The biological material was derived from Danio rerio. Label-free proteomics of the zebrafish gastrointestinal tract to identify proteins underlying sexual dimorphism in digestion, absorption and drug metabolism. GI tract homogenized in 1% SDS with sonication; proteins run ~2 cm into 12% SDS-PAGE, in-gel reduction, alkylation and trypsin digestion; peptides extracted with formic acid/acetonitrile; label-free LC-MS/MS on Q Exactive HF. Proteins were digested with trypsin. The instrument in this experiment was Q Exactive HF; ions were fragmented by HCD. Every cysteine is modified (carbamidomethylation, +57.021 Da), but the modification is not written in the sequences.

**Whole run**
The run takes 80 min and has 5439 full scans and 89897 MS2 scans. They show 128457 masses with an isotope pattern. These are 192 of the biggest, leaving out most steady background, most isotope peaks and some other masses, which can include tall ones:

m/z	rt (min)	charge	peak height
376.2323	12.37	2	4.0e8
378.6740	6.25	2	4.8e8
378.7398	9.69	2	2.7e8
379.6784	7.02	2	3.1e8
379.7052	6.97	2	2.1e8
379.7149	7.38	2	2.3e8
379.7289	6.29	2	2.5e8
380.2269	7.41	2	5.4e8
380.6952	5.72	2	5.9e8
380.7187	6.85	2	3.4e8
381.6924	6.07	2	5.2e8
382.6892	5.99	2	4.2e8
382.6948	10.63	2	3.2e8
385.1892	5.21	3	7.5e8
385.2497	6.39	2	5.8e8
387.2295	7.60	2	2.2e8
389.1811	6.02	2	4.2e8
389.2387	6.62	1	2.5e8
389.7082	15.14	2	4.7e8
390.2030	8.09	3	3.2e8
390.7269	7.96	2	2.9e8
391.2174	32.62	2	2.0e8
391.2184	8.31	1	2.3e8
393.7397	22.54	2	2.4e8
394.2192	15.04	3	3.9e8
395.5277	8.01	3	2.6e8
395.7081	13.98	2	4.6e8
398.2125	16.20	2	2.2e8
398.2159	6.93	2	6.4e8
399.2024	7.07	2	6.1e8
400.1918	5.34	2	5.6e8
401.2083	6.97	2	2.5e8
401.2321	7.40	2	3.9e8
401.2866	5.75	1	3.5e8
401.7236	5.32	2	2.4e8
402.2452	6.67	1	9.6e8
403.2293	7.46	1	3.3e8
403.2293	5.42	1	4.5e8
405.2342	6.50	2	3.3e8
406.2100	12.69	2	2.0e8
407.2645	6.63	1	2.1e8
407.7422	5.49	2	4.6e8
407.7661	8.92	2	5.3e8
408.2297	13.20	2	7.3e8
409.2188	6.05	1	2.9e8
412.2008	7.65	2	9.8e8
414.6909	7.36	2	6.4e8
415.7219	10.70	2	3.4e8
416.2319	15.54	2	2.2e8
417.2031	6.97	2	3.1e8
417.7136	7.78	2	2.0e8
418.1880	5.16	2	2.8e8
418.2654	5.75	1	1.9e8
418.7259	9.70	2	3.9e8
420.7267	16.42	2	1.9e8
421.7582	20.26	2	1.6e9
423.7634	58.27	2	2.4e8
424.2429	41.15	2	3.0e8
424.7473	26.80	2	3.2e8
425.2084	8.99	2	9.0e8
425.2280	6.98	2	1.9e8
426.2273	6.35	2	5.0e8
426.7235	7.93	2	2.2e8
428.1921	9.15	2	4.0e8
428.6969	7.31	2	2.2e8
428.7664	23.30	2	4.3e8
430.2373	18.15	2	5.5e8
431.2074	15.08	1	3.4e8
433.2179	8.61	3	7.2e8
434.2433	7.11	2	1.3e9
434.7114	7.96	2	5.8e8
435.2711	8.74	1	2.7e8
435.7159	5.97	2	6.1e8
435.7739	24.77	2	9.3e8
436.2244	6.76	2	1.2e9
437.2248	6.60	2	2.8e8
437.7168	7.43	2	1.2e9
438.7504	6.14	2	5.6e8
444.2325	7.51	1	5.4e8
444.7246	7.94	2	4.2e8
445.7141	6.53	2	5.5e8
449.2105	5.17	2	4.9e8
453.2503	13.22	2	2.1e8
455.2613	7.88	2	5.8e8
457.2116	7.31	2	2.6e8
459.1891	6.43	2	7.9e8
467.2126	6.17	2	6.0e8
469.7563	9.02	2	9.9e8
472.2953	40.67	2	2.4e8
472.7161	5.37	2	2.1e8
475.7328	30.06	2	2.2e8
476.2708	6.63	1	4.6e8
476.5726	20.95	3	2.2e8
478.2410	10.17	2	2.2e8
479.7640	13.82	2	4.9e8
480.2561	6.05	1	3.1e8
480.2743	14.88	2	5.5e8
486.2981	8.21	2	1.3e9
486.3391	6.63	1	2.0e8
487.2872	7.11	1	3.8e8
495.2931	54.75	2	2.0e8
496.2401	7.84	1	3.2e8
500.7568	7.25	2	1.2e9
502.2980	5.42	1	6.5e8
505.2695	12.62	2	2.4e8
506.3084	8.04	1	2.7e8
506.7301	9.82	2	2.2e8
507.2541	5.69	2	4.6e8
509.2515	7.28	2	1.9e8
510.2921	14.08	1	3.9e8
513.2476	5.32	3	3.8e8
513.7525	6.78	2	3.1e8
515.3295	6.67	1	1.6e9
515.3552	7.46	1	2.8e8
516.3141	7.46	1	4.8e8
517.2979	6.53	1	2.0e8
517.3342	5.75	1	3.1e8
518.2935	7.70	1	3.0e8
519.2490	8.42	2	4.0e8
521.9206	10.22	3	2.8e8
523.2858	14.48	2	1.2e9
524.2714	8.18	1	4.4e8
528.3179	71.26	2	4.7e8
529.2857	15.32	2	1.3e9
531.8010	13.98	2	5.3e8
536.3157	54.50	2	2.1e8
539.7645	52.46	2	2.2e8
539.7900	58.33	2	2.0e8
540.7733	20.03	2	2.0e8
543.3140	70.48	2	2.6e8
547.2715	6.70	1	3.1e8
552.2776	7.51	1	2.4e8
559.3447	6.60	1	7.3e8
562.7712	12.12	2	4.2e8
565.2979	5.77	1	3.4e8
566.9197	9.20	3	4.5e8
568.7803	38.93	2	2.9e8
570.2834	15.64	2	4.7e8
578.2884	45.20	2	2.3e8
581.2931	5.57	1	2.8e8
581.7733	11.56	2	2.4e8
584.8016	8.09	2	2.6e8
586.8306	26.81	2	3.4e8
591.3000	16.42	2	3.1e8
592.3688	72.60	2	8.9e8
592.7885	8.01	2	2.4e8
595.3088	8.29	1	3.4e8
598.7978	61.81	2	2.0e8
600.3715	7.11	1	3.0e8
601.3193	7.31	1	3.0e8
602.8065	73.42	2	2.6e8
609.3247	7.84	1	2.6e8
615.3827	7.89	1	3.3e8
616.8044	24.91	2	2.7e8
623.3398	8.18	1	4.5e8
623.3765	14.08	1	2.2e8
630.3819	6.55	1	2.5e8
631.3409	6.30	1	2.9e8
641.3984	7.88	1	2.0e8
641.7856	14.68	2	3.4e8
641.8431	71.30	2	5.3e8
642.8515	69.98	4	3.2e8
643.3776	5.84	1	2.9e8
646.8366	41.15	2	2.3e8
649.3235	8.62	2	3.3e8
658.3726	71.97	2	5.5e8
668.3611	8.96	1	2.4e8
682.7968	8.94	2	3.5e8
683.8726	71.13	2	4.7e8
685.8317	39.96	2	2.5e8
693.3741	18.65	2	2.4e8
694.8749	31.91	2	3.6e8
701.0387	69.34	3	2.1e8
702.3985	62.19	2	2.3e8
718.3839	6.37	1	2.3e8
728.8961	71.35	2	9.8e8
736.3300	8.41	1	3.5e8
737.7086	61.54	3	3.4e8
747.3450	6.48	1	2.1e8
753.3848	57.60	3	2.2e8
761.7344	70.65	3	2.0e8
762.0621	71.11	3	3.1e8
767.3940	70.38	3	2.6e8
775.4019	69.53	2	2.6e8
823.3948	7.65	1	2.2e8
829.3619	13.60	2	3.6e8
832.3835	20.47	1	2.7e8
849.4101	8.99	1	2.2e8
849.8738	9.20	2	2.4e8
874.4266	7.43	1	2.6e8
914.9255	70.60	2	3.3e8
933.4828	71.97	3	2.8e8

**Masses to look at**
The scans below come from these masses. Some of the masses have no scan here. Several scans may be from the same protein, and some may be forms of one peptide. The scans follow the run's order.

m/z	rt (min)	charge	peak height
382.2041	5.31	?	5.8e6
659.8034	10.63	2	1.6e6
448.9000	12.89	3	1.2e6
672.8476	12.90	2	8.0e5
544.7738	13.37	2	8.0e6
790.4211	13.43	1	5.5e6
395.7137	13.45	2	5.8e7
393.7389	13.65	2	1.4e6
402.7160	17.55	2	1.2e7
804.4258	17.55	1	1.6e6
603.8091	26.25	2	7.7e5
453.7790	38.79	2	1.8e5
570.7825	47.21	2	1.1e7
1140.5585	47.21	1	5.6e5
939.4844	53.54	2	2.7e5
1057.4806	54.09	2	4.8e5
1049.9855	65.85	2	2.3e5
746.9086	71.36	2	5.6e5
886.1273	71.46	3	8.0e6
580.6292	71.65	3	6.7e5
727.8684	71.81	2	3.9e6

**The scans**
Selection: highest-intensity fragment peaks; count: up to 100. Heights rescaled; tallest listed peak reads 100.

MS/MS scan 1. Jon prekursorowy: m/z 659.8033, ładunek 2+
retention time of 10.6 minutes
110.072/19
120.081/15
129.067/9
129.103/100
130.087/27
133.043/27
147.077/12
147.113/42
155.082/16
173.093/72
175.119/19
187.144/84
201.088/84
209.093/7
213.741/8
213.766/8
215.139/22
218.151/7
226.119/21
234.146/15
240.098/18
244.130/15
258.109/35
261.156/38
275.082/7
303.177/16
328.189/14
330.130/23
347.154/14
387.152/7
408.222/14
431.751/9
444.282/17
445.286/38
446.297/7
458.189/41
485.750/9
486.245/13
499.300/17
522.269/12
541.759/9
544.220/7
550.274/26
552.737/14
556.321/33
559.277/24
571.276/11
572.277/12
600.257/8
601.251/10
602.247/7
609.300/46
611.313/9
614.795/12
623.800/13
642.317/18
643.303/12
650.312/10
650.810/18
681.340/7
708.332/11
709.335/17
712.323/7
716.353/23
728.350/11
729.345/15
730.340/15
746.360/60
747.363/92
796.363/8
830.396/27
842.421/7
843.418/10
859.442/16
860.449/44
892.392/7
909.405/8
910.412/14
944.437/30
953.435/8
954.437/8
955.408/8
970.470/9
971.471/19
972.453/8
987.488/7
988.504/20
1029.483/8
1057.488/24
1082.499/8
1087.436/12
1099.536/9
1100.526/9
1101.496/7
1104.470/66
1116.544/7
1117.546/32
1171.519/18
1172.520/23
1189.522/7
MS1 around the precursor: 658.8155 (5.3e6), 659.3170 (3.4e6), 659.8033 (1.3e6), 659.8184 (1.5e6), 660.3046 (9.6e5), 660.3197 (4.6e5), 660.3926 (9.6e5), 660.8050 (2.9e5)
Annotation: 175.119 is y1+, 303.177 is y2+, 499.300 is y4+, 556.321 is y5+, 716.353 is y6+, 830.396 is y7+, 944.437 is y8+, 1104.470 is y9+, 552.737 is y9++, 215.139 is b2+, 1087.436 is y9-NH3+, 544.220 is y9-NH3++, 187.144 is a2+, 133.043 is immonium C(cam)
Plausible peptides:
  TICNNCGPVQR	firm
Protein: Heterogeneous nuclear ribonucleoprotein L (hnrnpl, Q7ZW09)

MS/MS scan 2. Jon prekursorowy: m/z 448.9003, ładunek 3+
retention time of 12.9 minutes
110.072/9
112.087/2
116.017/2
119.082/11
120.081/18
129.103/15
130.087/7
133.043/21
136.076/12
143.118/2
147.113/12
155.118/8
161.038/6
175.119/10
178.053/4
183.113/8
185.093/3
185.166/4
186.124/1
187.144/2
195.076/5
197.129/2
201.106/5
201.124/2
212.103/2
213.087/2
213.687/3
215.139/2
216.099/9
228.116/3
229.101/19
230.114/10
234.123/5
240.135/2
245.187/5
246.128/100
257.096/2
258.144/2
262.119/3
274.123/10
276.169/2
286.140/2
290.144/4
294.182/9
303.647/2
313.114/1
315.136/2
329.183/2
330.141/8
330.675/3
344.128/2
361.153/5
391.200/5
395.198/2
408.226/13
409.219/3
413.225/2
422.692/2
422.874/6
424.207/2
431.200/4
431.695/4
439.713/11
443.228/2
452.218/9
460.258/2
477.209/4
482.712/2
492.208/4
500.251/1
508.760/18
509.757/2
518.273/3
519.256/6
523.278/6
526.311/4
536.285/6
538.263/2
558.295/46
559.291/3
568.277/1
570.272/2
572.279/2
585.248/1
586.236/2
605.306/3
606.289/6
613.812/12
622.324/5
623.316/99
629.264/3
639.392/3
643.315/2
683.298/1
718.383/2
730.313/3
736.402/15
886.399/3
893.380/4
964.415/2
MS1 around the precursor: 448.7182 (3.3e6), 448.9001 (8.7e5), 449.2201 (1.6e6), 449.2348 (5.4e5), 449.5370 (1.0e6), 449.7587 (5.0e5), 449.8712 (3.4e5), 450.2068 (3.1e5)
Annotation: 175.119 is y1+, 330.675 is y5++, 395.198 is y6++, 452.218 is y7++, 508.760 is y8++, 558.295 is y9++, 622.324 is y10++, 230.114 is b2+, 329.183 is b3+, 572.279 is y4-NH3+, 643.315 is y5-NH3+, 886.399 is y7-NH3+, 500.251 is y8-NH3++, 613.812 is y10-NH3++, 212.103 is b2-H2O+, 213.087 is b2-NH3+, 443.228 is precursor-NH3+++, 112.087 is immonium R-NH3
Plausible peptides:
  TQVLNEAERER	firm
Protein: Catalase (cat, Q9PT92)

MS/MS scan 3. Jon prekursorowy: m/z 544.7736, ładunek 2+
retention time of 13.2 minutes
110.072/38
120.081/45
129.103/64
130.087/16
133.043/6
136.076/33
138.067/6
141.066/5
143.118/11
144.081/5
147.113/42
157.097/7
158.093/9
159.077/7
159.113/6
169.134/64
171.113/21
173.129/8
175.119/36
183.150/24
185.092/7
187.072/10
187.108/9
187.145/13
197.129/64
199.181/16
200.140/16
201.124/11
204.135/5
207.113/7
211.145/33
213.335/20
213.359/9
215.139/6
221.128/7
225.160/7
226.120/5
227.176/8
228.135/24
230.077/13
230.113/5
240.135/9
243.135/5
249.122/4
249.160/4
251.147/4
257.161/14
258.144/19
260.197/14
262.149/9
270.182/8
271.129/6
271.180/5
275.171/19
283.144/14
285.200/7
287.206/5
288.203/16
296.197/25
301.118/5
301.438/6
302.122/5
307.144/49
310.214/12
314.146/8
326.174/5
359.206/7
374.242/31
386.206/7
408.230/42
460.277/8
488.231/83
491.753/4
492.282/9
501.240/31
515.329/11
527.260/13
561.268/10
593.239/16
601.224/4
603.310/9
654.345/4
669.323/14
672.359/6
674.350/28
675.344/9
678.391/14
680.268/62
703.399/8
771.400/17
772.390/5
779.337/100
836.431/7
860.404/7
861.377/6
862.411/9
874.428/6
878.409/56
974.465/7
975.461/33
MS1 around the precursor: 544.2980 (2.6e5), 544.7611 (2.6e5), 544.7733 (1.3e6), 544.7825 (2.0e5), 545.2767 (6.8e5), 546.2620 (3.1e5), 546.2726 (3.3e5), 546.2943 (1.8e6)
Annotation: 147.113 is y1+, 307.144 is y2+, 593.239 is y5+, 680.268 is y6+, 779.337 is y7+, 878.409 is y8+, 975.461 is y9+, 488.231 is y9++, 211.145 is b2+, 310.214 is b3+, 129.103 is y1-H2O+, 130.087 is y1-NH3+, 861.377 is y8-NH3+, 183.150 is a2+, 296.197 is PVV internal, 133.043 is immonium C(cam)
Plausible peptides:
  IPVVSNGDCK	firm
Protein: Zgc:153968 (zgc:153968, Q05AI9)

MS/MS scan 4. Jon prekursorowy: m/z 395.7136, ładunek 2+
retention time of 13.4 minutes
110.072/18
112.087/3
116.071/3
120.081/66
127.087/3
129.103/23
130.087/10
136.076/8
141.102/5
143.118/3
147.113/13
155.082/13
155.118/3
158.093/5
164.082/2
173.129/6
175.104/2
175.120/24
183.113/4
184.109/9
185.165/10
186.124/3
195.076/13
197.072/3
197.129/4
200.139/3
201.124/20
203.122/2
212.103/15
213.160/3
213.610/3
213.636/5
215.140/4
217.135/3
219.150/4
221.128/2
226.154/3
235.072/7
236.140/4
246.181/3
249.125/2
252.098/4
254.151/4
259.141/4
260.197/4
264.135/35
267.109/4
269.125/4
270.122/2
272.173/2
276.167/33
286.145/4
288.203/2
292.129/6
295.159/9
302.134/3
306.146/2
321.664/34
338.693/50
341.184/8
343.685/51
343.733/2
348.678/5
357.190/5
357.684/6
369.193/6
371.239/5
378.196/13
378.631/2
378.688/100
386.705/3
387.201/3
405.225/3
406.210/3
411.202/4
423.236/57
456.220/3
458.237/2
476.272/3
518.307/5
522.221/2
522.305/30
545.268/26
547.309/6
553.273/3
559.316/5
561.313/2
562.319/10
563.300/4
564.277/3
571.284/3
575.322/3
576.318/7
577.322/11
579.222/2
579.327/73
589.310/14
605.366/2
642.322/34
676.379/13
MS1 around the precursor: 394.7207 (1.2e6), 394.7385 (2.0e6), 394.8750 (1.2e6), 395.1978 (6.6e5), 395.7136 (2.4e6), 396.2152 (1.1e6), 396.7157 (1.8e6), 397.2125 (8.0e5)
Annotation: 175.120 is y1+, 276.167 is y2+, 423.236 is y3+, 522.305 is y4+, 579.327 is y5+, 676.379 is y6+, 338.693 is y6++, 212.103 is b2+, 269.125 is b3+, 158.093 is y1-NH3+, 259.141 is y2-NH3+, 405.225 is y3-H2O+, 406.210 is y3-NH3+, 561.313 is y5-H2O+, 195.076 is b2-NH3+, 252.098 is b3-NH3+, 184.109 is a2+, 387.201 is precursor-NH3++, 254.151 is PGV internal, 112.087 is immonium R-NH3, 120.081 is immonium F
Plausible peptides:
  NPGVFTR	firm
Protein: Zgc:153968 (zgc:153968, Q05AI9)

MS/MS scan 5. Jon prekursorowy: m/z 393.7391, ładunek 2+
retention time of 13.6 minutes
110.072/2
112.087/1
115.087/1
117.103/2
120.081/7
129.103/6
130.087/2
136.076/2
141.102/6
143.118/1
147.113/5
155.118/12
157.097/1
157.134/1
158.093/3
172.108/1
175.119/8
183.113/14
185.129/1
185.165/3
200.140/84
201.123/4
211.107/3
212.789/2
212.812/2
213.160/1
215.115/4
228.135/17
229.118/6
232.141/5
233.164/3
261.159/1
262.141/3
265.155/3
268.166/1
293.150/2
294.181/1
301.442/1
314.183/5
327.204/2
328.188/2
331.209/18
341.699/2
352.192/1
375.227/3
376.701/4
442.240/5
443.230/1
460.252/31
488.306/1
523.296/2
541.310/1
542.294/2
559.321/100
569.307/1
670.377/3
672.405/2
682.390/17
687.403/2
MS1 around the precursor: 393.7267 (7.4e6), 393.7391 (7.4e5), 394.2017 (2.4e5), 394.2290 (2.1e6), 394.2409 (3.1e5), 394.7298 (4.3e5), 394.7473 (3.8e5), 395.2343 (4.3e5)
Annotation: 147.113 is y1+, 262.141 is y2+, 375.227 is y3+, 488.306 is y4+, 687.403 is y6+, 228.135 is b2+, 129.103 is y1-H2O+, 130.087 is y1-NH3+, 670.377 is y6-NH3+, 211.107 is b2-NH3+, 200.140 is a2+
Plausible peptides:
  VQALLDK	good
Protein: Catalase (cat, Q9PT92)

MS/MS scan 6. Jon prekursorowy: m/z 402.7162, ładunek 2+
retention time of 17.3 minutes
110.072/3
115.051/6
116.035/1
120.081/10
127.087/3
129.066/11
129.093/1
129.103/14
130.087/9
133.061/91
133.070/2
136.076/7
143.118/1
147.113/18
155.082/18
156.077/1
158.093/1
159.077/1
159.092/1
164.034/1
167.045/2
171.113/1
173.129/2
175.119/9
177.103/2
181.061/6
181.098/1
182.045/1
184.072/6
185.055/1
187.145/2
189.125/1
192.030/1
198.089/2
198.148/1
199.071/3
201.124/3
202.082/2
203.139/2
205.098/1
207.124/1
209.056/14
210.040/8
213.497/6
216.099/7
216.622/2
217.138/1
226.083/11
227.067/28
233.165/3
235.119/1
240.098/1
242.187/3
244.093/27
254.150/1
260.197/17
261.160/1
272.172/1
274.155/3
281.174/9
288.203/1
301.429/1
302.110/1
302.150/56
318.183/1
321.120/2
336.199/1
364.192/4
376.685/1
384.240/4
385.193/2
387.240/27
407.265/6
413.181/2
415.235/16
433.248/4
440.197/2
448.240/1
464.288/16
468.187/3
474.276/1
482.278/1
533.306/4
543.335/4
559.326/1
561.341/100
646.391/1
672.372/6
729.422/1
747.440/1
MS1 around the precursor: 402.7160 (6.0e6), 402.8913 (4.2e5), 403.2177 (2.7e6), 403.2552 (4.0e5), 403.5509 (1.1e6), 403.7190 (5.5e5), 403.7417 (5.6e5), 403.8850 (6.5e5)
Annotation: 147.113 is y1+, 260.197 is y2+, 407.265 is y3+, 464.288 is y4+, 561.341 is y5+, 281.174 is y5++, 244.093 is b2+, 129.103 is y1-H2O+, 130.087 is y1-NH3+, 242.187 is y2-H2O+, 672.372 is y6-NH3+, 226.083 is b2-H2O+, 227.067 is b2-NH3+, 216.099 is a2+, 302.150 is PGF internal, 318.183 is GFI internal, 415.235 is PGFI internal, 120.081 is immonium F
Plausible peptides:
  DQPGFIK	good
Protein: Zgc:153968 (zgc:153968, Q05AI9)

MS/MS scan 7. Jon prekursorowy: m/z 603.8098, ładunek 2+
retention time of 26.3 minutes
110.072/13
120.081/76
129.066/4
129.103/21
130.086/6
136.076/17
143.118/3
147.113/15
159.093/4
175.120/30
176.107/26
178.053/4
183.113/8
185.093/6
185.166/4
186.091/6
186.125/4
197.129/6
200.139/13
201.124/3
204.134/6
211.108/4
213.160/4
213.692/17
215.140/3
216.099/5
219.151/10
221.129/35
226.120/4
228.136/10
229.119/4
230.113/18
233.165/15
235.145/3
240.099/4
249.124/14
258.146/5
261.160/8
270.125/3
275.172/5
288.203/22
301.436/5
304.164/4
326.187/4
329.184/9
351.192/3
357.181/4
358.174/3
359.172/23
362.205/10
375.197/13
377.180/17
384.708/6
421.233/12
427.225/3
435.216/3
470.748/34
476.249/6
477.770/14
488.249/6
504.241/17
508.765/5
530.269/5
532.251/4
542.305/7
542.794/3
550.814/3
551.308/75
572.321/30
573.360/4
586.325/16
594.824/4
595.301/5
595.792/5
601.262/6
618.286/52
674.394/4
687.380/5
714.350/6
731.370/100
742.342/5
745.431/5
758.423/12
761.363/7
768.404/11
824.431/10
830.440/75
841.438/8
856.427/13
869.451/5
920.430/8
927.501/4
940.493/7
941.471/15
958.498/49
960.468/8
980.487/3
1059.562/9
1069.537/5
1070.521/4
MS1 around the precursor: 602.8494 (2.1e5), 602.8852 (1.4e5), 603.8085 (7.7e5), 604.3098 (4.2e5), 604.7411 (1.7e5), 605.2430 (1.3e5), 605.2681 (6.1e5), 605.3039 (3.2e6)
Annotation: 175.120 is y1+, 304.164 is y2+, 375.197 is y3+, 504.241 is y4+, 618.286 is y5+, 731.370 is y6+, 830.440 is y7+, 958.498 is y8+, 1059.562 is y9+, 530.269 is y9++, 249.124 is b2+, 377.180 is b3+, 476.249 is b4+, 358.174 is y3-NH3+, 601.262 is y5-NH3+, 714.350 is y6-NH3+, 357.181 is y6-H2O++, 940.493 is y8-H2O+, 941.471 is y8-NH3+, 470.748 is y8-H2O++, 359.172 is b3-H2O+, 221.129 is a2+, 595.301 is precursor-NH3++, 185.166 is VL-CO internal, 200.139 is QV-CO internal, 213.160 is VL internal, 228.136 is QV internal, 230.113 is TQ internal, 329.184 is TQV internal, 120.081 is immonium F
Plausible peptides:
  FTQVLNEAER	firm
Protein: Catalase (cat, Q9PT92)

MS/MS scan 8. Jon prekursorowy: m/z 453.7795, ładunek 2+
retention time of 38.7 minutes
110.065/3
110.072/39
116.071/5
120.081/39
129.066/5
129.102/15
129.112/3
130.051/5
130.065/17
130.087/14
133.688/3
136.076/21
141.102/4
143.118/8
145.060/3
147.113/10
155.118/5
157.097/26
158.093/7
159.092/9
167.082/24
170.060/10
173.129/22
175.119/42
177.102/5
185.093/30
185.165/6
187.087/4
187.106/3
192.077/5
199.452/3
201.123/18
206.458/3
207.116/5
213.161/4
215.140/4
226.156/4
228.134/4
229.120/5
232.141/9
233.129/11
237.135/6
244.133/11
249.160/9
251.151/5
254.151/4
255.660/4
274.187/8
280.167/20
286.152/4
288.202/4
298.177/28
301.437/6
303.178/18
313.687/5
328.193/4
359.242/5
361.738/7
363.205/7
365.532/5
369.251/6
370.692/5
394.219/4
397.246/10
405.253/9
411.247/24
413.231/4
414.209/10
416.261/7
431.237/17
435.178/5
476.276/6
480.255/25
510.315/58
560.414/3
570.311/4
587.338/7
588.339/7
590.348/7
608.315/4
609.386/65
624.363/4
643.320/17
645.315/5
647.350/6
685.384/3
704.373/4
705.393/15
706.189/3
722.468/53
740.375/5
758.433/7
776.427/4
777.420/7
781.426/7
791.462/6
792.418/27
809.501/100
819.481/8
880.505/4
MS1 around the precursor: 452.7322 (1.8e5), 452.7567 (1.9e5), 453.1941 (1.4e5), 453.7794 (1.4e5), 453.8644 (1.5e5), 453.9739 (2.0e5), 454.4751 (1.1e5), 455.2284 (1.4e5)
Annotation: 175.119 is y1+, 274.187 is y2+, 411.247 is y3+, 510.315 is y4+, 255.660 is y4++, 609.386 is y5+, 722.468 is y6+, 361.738 is y6++, 809.501 is y7+, 405.253 is y7++, 185.093 is b2+, 298.177 is b3+, 397.246 is b4+, 158.093 is y1-NH3+, 394.219 is y3-NH3+, 167.082 is b2-H2O+, 280.167 is b3-H2O+, 157.097 is a2+, 369.251 is a4+, 173.129 is SL-CO internal, 185.165 is LV-CO internal, 201.123 is SL internal, 213.161 is LV internal, 237.135 is VH internal, 110.072 is immonium H, 129.112 is immonium R
Plausible peptides:
  PSLVVHVR	firm
Protein: Heterogeneous nuclear ribonucleoprotein L (hnrnpl, Q7ZW09)

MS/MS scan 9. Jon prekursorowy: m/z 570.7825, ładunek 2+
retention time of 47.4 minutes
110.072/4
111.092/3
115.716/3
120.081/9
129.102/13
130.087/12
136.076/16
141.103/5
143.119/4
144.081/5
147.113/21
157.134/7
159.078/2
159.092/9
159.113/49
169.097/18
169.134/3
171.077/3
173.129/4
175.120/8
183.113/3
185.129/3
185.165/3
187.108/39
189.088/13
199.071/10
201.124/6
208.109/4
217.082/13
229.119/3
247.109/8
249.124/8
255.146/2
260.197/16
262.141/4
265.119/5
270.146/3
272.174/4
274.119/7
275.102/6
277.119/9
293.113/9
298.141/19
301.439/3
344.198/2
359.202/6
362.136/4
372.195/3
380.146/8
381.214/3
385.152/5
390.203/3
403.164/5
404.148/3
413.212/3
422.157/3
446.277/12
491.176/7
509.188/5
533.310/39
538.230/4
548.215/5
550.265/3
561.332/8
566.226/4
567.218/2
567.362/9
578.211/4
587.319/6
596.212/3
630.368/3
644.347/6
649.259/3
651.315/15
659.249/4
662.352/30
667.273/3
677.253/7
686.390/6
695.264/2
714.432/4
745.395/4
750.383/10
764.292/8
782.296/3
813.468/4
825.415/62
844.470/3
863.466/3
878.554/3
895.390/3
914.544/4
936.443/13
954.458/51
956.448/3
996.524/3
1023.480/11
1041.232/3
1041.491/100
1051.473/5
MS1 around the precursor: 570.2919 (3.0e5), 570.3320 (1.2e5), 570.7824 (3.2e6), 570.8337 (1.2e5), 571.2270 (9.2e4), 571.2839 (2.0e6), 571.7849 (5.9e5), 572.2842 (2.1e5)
Annotation: 147.113 is y1+, 260.197 is y2+, 446.277 is y3+, 533.310 is y4+, 662.352 is y5+, 825.415 is y6+, 413.212 is y6++, 954.458 is y7+, 1041.491 is y8+, 187.108 is b2+, 129.102 is y1-H2O+, 130.087 is y1-NH3+, 644.347 is y5-H2O+, 936.443 is y7-H2O+, 1023.480 is y8-H2O+, 169.097 is b2-H2O+, 298.141 is b3-H2O+, 159.113 is a2+, 189.088 is SE-CO internal, 199.071 is SE-H2O internal, 217.082 is SE internal, 265.119 is EY-CO internal, 274.119 is SW internal, 275.102 is EY-H2O internal, 293.113 is EY internal, 362.136 is SEY-H2O internal, 380.146 is SEY internal, 385.152 is ESW-H2O internal, 403.164 is ESW internal, 404.148 is EYE-H2O internal, 422.157 is EYE internal, 509.188 is SEYE internal, 566.226 is YESW internal, 136.076 is immonium Y, 159.092 is immonium W
Plausible peptides:
  VSEYESWIK	firm
Protein: Zgc:153968 (zgc:153968, Q05AI9)

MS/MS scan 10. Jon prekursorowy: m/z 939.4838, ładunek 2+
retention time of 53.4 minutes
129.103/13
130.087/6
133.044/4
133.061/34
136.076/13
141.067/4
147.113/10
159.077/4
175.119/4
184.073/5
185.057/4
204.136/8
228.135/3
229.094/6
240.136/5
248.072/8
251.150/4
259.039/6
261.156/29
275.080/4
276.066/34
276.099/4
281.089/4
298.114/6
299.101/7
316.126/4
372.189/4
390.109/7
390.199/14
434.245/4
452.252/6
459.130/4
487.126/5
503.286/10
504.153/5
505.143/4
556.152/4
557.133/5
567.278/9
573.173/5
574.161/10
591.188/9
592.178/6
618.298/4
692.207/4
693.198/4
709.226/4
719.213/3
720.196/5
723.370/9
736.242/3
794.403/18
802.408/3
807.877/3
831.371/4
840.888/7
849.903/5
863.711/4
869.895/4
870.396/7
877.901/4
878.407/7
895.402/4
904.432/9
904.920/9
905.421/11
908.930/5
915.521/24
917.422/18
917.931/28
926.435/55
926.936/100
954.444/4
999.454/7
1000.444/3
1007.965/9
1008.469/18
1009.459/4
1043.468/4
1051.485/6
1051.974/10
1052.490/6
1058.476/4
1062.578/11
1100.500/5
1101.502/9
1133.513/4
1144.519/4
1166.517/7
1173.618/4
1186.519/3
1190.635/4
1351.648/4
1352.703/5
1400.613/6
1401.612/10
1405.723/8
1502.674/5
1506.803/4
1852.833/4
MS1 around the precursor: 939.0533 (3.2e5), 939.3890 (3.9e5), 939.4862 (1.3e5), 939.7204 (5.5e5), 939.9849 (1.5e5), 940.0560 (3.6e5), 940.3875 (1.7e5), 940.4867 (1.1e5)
Annotation: 147.113 is y1+, 503.286 is y4+, 915.521 is y8+, 1062.578 is y9+, 1190.635 is y10+, 1405.723 is y13+, 1506.803 is y14+, 372.189 is b4+, 129.103 is y1-H2O+, 130.087 is y1-NH3+, 1173.618 is y10-NH3+, 802.408 is y15-NH3++, 240.136 is b3-H2O+, 1043.468 is b11-NH3+, 1144.519 is b12-NH3+
Plausible peptides:
  GSINTGGTQFPTTLQEVK	good
Protein: Zgc:153968 (zgc:153968, Q05AI9)

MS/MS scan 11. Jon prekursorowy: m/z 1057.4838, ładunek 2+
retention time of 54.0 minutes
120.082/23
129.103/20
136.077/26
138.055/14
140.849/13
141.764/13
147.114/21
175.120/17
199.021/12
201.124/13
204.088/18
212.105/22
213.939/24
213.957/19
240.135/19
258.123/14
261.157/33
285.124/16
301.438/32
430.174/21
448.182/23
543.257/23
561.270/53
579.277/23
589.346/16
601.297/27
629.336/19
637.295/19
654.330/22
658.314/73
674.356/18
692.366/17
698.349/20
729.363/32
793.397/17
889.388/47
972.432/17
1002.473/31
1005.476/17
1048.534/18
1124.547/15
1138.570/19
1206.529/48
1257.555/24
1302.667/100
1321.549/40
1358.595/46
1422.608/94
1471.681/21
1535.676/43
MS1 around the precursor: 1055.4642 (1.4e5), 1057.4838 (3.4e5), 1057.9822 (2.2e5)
Annotation: 147.114 is y1+, 261.157 is y3+, 601.297 is y6+, 658.314 is y7+, 729.363 is y8+, 889.388 is y9+, 1002.473 is y10+, 1206.529 is y12+, 1321.549 is y13+, 1422.608 is y14+, 1535.676 is y15+, 579.277 is b6+, 692.366 is b7+, 129.103 is y1-H2O+, 1257.555 is y13-CH4SO+, 448.182 is b5-H2O+, 561.270 is b6-H2O+, 674.356 is b7-H2O+, 201.124 is SL internal, 212.105 is PN internal, 136.077 is immonium Y
Plausible peptides:
  SAYGSLITDGM(ox)ICAGPNEGGK	firm
Protein: Zgc:153968 (zgc:153968, Q05AI9)

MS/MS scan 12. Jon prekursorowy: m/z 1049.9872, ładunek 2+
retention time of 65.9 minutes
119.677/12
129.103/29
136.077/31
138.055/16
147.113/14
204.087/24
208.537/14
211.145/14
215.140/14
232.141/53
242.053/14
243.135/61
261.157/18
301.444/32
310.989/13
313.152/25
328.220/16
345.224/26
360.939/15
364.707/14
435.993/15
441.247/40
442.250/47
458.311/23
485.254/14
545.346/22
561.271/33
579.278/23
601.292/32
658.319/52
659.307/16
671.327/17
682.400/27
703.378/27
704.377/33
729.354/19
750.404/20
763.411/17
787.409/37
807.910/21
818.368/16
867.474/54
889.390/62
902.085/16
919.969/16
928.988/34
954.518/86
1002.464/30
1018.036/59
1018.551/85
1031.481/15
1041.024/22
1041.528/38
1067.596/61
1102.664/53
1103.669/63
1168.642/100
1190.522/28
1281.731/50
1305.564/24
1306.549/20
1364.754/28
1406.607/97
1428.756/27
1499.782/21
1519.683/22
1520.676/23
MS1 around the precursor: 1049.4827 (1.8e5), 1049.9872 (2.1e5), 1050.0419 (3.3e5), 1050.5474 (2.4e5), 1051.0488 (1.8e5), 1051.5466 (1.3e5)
Annotation: 147.113 is y1+, 261.157 is y3+, 601.292 is y6+, 658.319 is y7+, 729.354 is y8+, 889.390 is y9+, 1002.464 is y10+, 1190.522 is y12+, 1305.564 is y13+, 1406.607 is y14+, 1519.683 is y15+, 579.278 is b6+, 129.103 is y1-H2O+, 561.271 is b6-H2O+, 136.077 is immonium Y, 1520.676 is y15+ M+1
Plausible peptides:
  SAYGSLITDGMICAGPNEGGK at M+1	firm
Protein: Zgc:153968 (zgc:153968, Q05AI9)

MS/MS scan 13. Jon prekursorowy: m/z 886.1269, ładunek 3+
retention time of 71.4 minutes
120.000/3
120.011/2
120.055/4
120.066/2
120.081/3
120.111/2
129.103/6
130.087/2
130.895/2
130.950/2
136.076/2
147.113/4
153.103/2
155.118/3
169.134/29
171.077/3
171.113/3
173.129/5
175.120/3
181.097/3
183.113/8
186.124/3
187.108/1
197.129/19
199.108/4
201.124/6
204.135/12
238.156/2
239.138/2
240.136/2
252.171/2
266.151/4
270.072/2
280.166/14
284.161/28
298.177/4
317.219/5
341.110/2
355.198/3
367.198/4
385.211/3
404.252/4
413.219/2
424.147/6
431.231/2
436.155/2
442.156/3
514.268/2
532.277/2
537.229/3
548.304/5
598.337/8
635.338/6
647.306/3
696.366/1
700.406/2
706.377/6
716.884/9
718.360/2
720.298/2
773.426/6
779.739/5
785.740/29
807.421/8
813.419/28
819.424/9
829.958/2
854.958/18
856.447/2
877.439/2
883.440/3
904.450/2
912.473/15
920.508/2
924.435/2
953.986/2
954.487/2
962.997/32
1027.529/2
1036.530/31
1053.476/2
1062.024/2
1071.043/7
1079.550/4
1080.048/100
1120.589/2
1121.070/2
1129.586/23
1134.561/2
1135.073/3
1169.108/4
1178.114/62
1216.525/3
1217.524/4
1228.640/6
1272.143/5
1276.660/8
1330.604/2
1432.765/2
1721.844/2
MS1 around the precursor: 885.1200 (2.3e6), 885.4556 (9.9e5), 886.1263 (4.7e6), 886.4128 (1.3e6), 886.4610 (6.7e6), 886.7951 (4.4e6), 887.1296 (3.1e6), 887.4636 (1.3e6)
Annotation: none
Plausible peptides: not identified

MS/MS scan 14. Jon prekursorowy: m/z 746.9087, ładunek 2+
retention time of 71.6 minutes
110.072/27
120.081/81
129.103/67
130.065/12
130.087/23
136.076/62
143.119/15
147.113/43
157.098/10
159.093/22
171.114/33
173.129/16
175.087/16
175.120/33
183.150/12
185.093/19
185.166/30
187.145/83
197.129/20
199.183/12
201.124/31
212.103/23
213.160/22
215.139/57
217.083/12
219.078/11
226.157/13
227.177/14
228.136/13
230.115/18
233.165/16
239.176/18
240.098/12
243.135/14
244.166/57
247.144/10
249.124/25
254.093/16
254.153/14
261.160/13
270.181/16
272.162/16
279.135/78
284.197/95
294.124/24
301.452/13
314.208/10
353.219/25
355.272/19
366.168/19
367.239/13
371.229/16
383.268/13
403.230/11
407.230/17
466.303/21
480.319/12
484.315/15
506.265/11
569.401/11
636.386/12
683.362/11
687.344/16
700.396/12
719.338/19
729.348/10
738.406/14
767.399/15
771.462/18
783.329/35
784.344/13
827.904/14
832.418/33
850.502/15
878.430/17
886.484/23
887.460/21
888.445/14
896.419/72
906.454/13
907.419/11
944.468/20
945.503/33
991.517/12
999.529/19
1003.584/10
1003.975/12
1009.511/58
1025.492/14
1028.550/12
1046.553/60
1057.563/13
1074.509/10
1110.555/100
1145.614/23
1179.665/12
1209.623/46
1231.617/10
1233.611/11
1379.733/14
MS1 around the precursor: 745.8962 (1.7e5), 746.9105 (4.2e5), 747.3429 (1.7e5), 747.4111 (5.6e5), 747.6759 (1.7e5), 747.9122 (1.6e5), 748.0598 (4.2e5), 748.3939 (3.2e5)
Annotation: 147.113 is y1+, 244.166 is y2+, 407.230 is y3+, 783.329 is y6+, 896.419 is y7+, 1009.511 is y8+, 1110.555 is y9+, 1209.623 is y10+, 1379.733 is y12+, 171.114 is b2+, 284.197 is b3+, 383.268 is b4+, 484.315 is b5+, 129.103 is y1-H2O+, 130.087 is y1-NH3+, 226.157 is y2-H2O+, 719.338 is y6-CH4SO+, 832.418 is y7-CH4SO+, 945.503 is y8-CH4SO+, 1046.553 is y9-CH4SO+, 466.303 is b5-H2O+, 143.119 is a2+, 355.272 is a4+, 738.406 is precursor-NH3++, 270.181 is GIV internal, 314.208 is IVT internal, 371.229 is GIVT internal, 136.076 is immonium Y
Plausible peptides:
  IGIVTILM(ox)NDYPK	firm
Protein: Signal peptidase complex catalytic subunit SEC11 (sec11a, Q6DGR3)

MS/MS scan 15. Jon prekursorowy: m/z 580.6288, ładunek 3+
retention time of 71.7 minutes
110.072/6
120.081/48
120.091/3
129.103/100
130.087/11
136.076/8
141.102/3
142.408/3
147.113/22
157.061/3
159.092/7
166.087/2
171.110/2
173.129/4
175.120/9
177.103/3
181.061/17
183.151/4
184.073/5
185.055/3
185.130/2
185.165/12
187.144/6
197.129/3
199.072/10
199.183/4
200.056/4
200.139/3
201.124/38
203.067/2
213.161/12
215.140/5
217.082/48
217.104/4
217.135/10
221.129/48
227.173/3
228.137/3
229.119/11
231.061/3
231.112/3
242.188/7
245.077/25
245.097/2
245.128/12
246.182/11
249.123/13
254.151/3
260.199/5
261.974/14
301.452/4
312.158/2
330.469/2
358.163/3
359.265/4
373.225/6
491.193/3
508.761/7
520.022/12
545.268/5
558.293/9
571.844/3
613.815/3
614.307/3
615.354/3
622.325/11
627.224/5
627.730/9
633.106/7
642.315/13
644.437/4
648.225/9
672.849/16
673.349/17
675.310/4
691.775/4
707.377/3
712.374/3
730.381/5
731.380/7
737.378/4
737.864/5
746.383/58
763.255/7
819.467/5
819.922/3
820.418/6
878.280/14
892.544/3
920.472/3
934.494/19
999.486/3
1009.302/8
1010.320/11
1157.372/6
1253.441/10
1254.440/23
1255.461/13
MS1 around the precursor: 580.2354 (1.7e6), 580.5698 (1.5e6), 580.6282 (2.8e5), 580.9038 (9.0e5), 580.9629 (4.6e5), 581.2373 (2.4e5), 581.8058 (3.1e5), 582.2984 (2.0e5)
Relative to scan 2, this peptide measures about 395.19 Da heavier. Recurring here: that scan's y1+, y8++, y9++ and y10++.
Annotation: 175.120 is y1+, 508.761 is y8++, 558.293 is y9++, 622.325 is y10++, 672.849 is y11++, 746.383 is y12++, 819.922 is y13++, 249.123 is b2+, 999.486 is y8-NH3+, 613.815 is y10-NH3++, 737.378 is y12-H2O++, 737.864 is y12-NH3++, 231.112 is b2-H2O+, 221.129 is a2+, 120.081 is immonium F, 673.349 is y11++ M+1, 820.418 is y13++ M+1
Plausible peptides:
  TFFTQVLNEAERER	firm
Protein: Catalase (cat, Q9PT92)

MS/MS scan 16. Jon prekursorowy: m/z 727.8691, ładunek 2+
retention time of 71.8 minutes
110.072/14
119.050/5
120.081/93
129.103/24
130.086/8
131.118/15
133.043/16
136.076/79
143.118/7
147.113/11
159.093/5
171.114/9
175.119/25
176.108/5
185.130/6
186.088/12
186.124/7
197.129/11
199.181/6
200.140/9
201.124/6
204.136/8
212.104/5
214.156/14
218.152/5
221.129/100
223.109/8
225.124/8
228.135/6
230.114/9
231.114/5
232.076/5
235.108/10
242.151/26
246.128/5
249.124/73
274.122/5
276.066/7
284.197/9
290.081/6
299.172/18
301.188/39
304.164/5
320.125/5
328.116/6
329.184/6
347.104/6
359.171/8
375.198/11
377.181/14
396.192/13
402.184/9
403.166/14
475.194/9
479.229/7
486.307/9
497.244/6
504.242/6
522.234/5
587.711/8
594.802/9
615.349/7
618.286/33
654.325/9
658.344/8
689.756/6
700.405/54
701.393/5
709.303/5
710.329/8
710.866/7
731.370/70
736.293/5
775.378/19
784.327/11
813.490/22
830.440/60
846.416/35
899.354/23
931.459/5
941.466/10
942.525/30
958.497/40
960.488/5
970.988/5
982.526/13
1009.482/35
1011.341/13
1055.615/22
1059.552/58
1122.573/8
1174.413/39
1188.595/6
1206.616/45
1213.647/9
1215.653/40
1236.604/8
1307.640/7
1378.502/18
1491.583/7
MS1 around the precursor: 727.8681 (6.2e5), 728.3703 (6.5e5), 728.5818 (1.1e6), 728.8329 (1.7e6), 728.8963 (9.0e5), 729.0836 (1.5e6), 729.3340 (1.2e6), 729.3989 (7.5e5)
Against scan 7, the neutral mass is about 248.12 Da heavier. The peaks in common include scan 7's y2+, y3+, y4+, y5+, y6+, y7+, y8+ and y9+. Shifted by that mass: that scan's b2+ to 497.244 (b4+ here).
Annotation: 175.119 is y1+, 304.164 is y2+, 375.198 is y3+, 504.242 is y4+, 618.286 is y5+, 731.370 is y6+, 830.440 is y7+, 958.497 is y8+, 1059.552 is y9+, 1206.616 is y10+, 249.124 is b2+, 396.192 is b3+, 497.244 is b4+, 941.466 is y8-NH3+, 1188.595 is y10-H2O+, 594.802 is y10-H2O++, 231.114 is b2-H2O+, 479.229 is b4-H2O+, 221.129 is a2+, 329.184 is TQV internal, 359.171 is FTQ-H2O internal, 377.181 is FTQ internal, 120.081 is immonium F
Plausible peptides:
  TFFTQVLNEAER	firm
Protein: Catalase (cat, Q9PT92)
Likely co-fragmented peptide: YSDRFDDCDFGLLANLYACEGKPGK, 4+, precursor 728.58. Ions: 147.113 is y1+, 204.136 is y2+, 301.188 is y3+, 486.307 is y5+, 522.234 is b4+, 615.349 is y6+, 775.378 is y7+, 784.327 is b6+, 846.416 is y8+, 899.354 is b7+, 1009.482 is y9+, 1174.413 is b9+, 1236.604 is y11+, 1307.640 is y12+, 1378.502 is b11+, 1491.583 is b12+

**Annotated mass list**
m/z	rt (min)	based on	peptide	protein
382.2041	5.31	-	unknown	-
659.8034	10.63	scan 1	TICNNCGPVQR	hnrnpl
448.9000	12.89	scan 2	TQVLNEAERER	cat
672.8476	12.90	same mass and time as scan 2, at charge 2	TQVLNEAERER	cat
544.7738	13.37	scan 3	IPVVSNGDCK	Zgc:153968 (Q05AI9)
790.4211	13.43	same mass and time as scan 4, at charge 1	NPGVFTR	Zgc:153968 (Q05AI9)
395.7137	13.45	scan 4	NPGVFTR	Zgc:153968 (Q05AI9)
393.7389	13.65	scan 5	VQALLDK	cat
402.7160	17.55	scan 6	DQPGFIK	Zgc:153968 (Q05AI9)
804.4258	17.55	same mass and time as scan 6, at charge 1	DQPGFIK	Zgc:153968 (Q05AI9)
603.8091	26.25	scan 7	FTQVLNEAER	cat
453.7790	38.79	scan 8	PSLVVHVR	hnrnpl
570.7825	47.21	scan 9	VSEYESWIK	Zgc:153968 (Q05AI9)
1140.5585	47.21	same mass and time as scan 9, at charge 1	VSEYESWIK	Zgc:153968 (Q05AI9)
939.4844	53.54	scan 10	GSINTGGTQFPTTLQEVK	Zgc:153968 (Q05AI9)
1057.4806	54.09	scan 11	SAYGSLITDGM(ox)ICAGPNEGGK	Zgc:153968 (Q05AI9)
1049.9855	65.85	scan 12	SAYGSLITDGMICAGPNEGGK at M+1	Zgc:153968 (Q05AI9)
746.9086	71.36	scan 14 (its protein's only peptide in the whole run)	IGIVTILM(ox)NDYPK	sec11a (rests on one peptide)
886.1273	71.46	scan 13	unknown	-
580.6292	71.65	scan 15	TFFTQVLNEAERER	cat
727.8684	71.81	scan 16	TFFTQVLNEAER	cat

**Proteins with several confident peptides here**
- Scans 1 and 8: 2 peptides of Heterogeneous nuclear ribonucleoprotein L (hnrnpl, Q7ZW09). These scans cover residues 39-46 and 152-162 of its 536 residues.
- Scans 2, 5, 7, 15 and 16: 5 peptides of Catalase (cat, Q9PT92). These scans cover residues 445-458 and 493-499 of its 526 residues.
- Scans 3, 4, 6, 9, 10, 11 and 12: 6 peptides of Zgc:153968 (zgc:153968, Q05AI9). These scans cover residues 164-212, 248-263 and 269-275 of its 301 residues.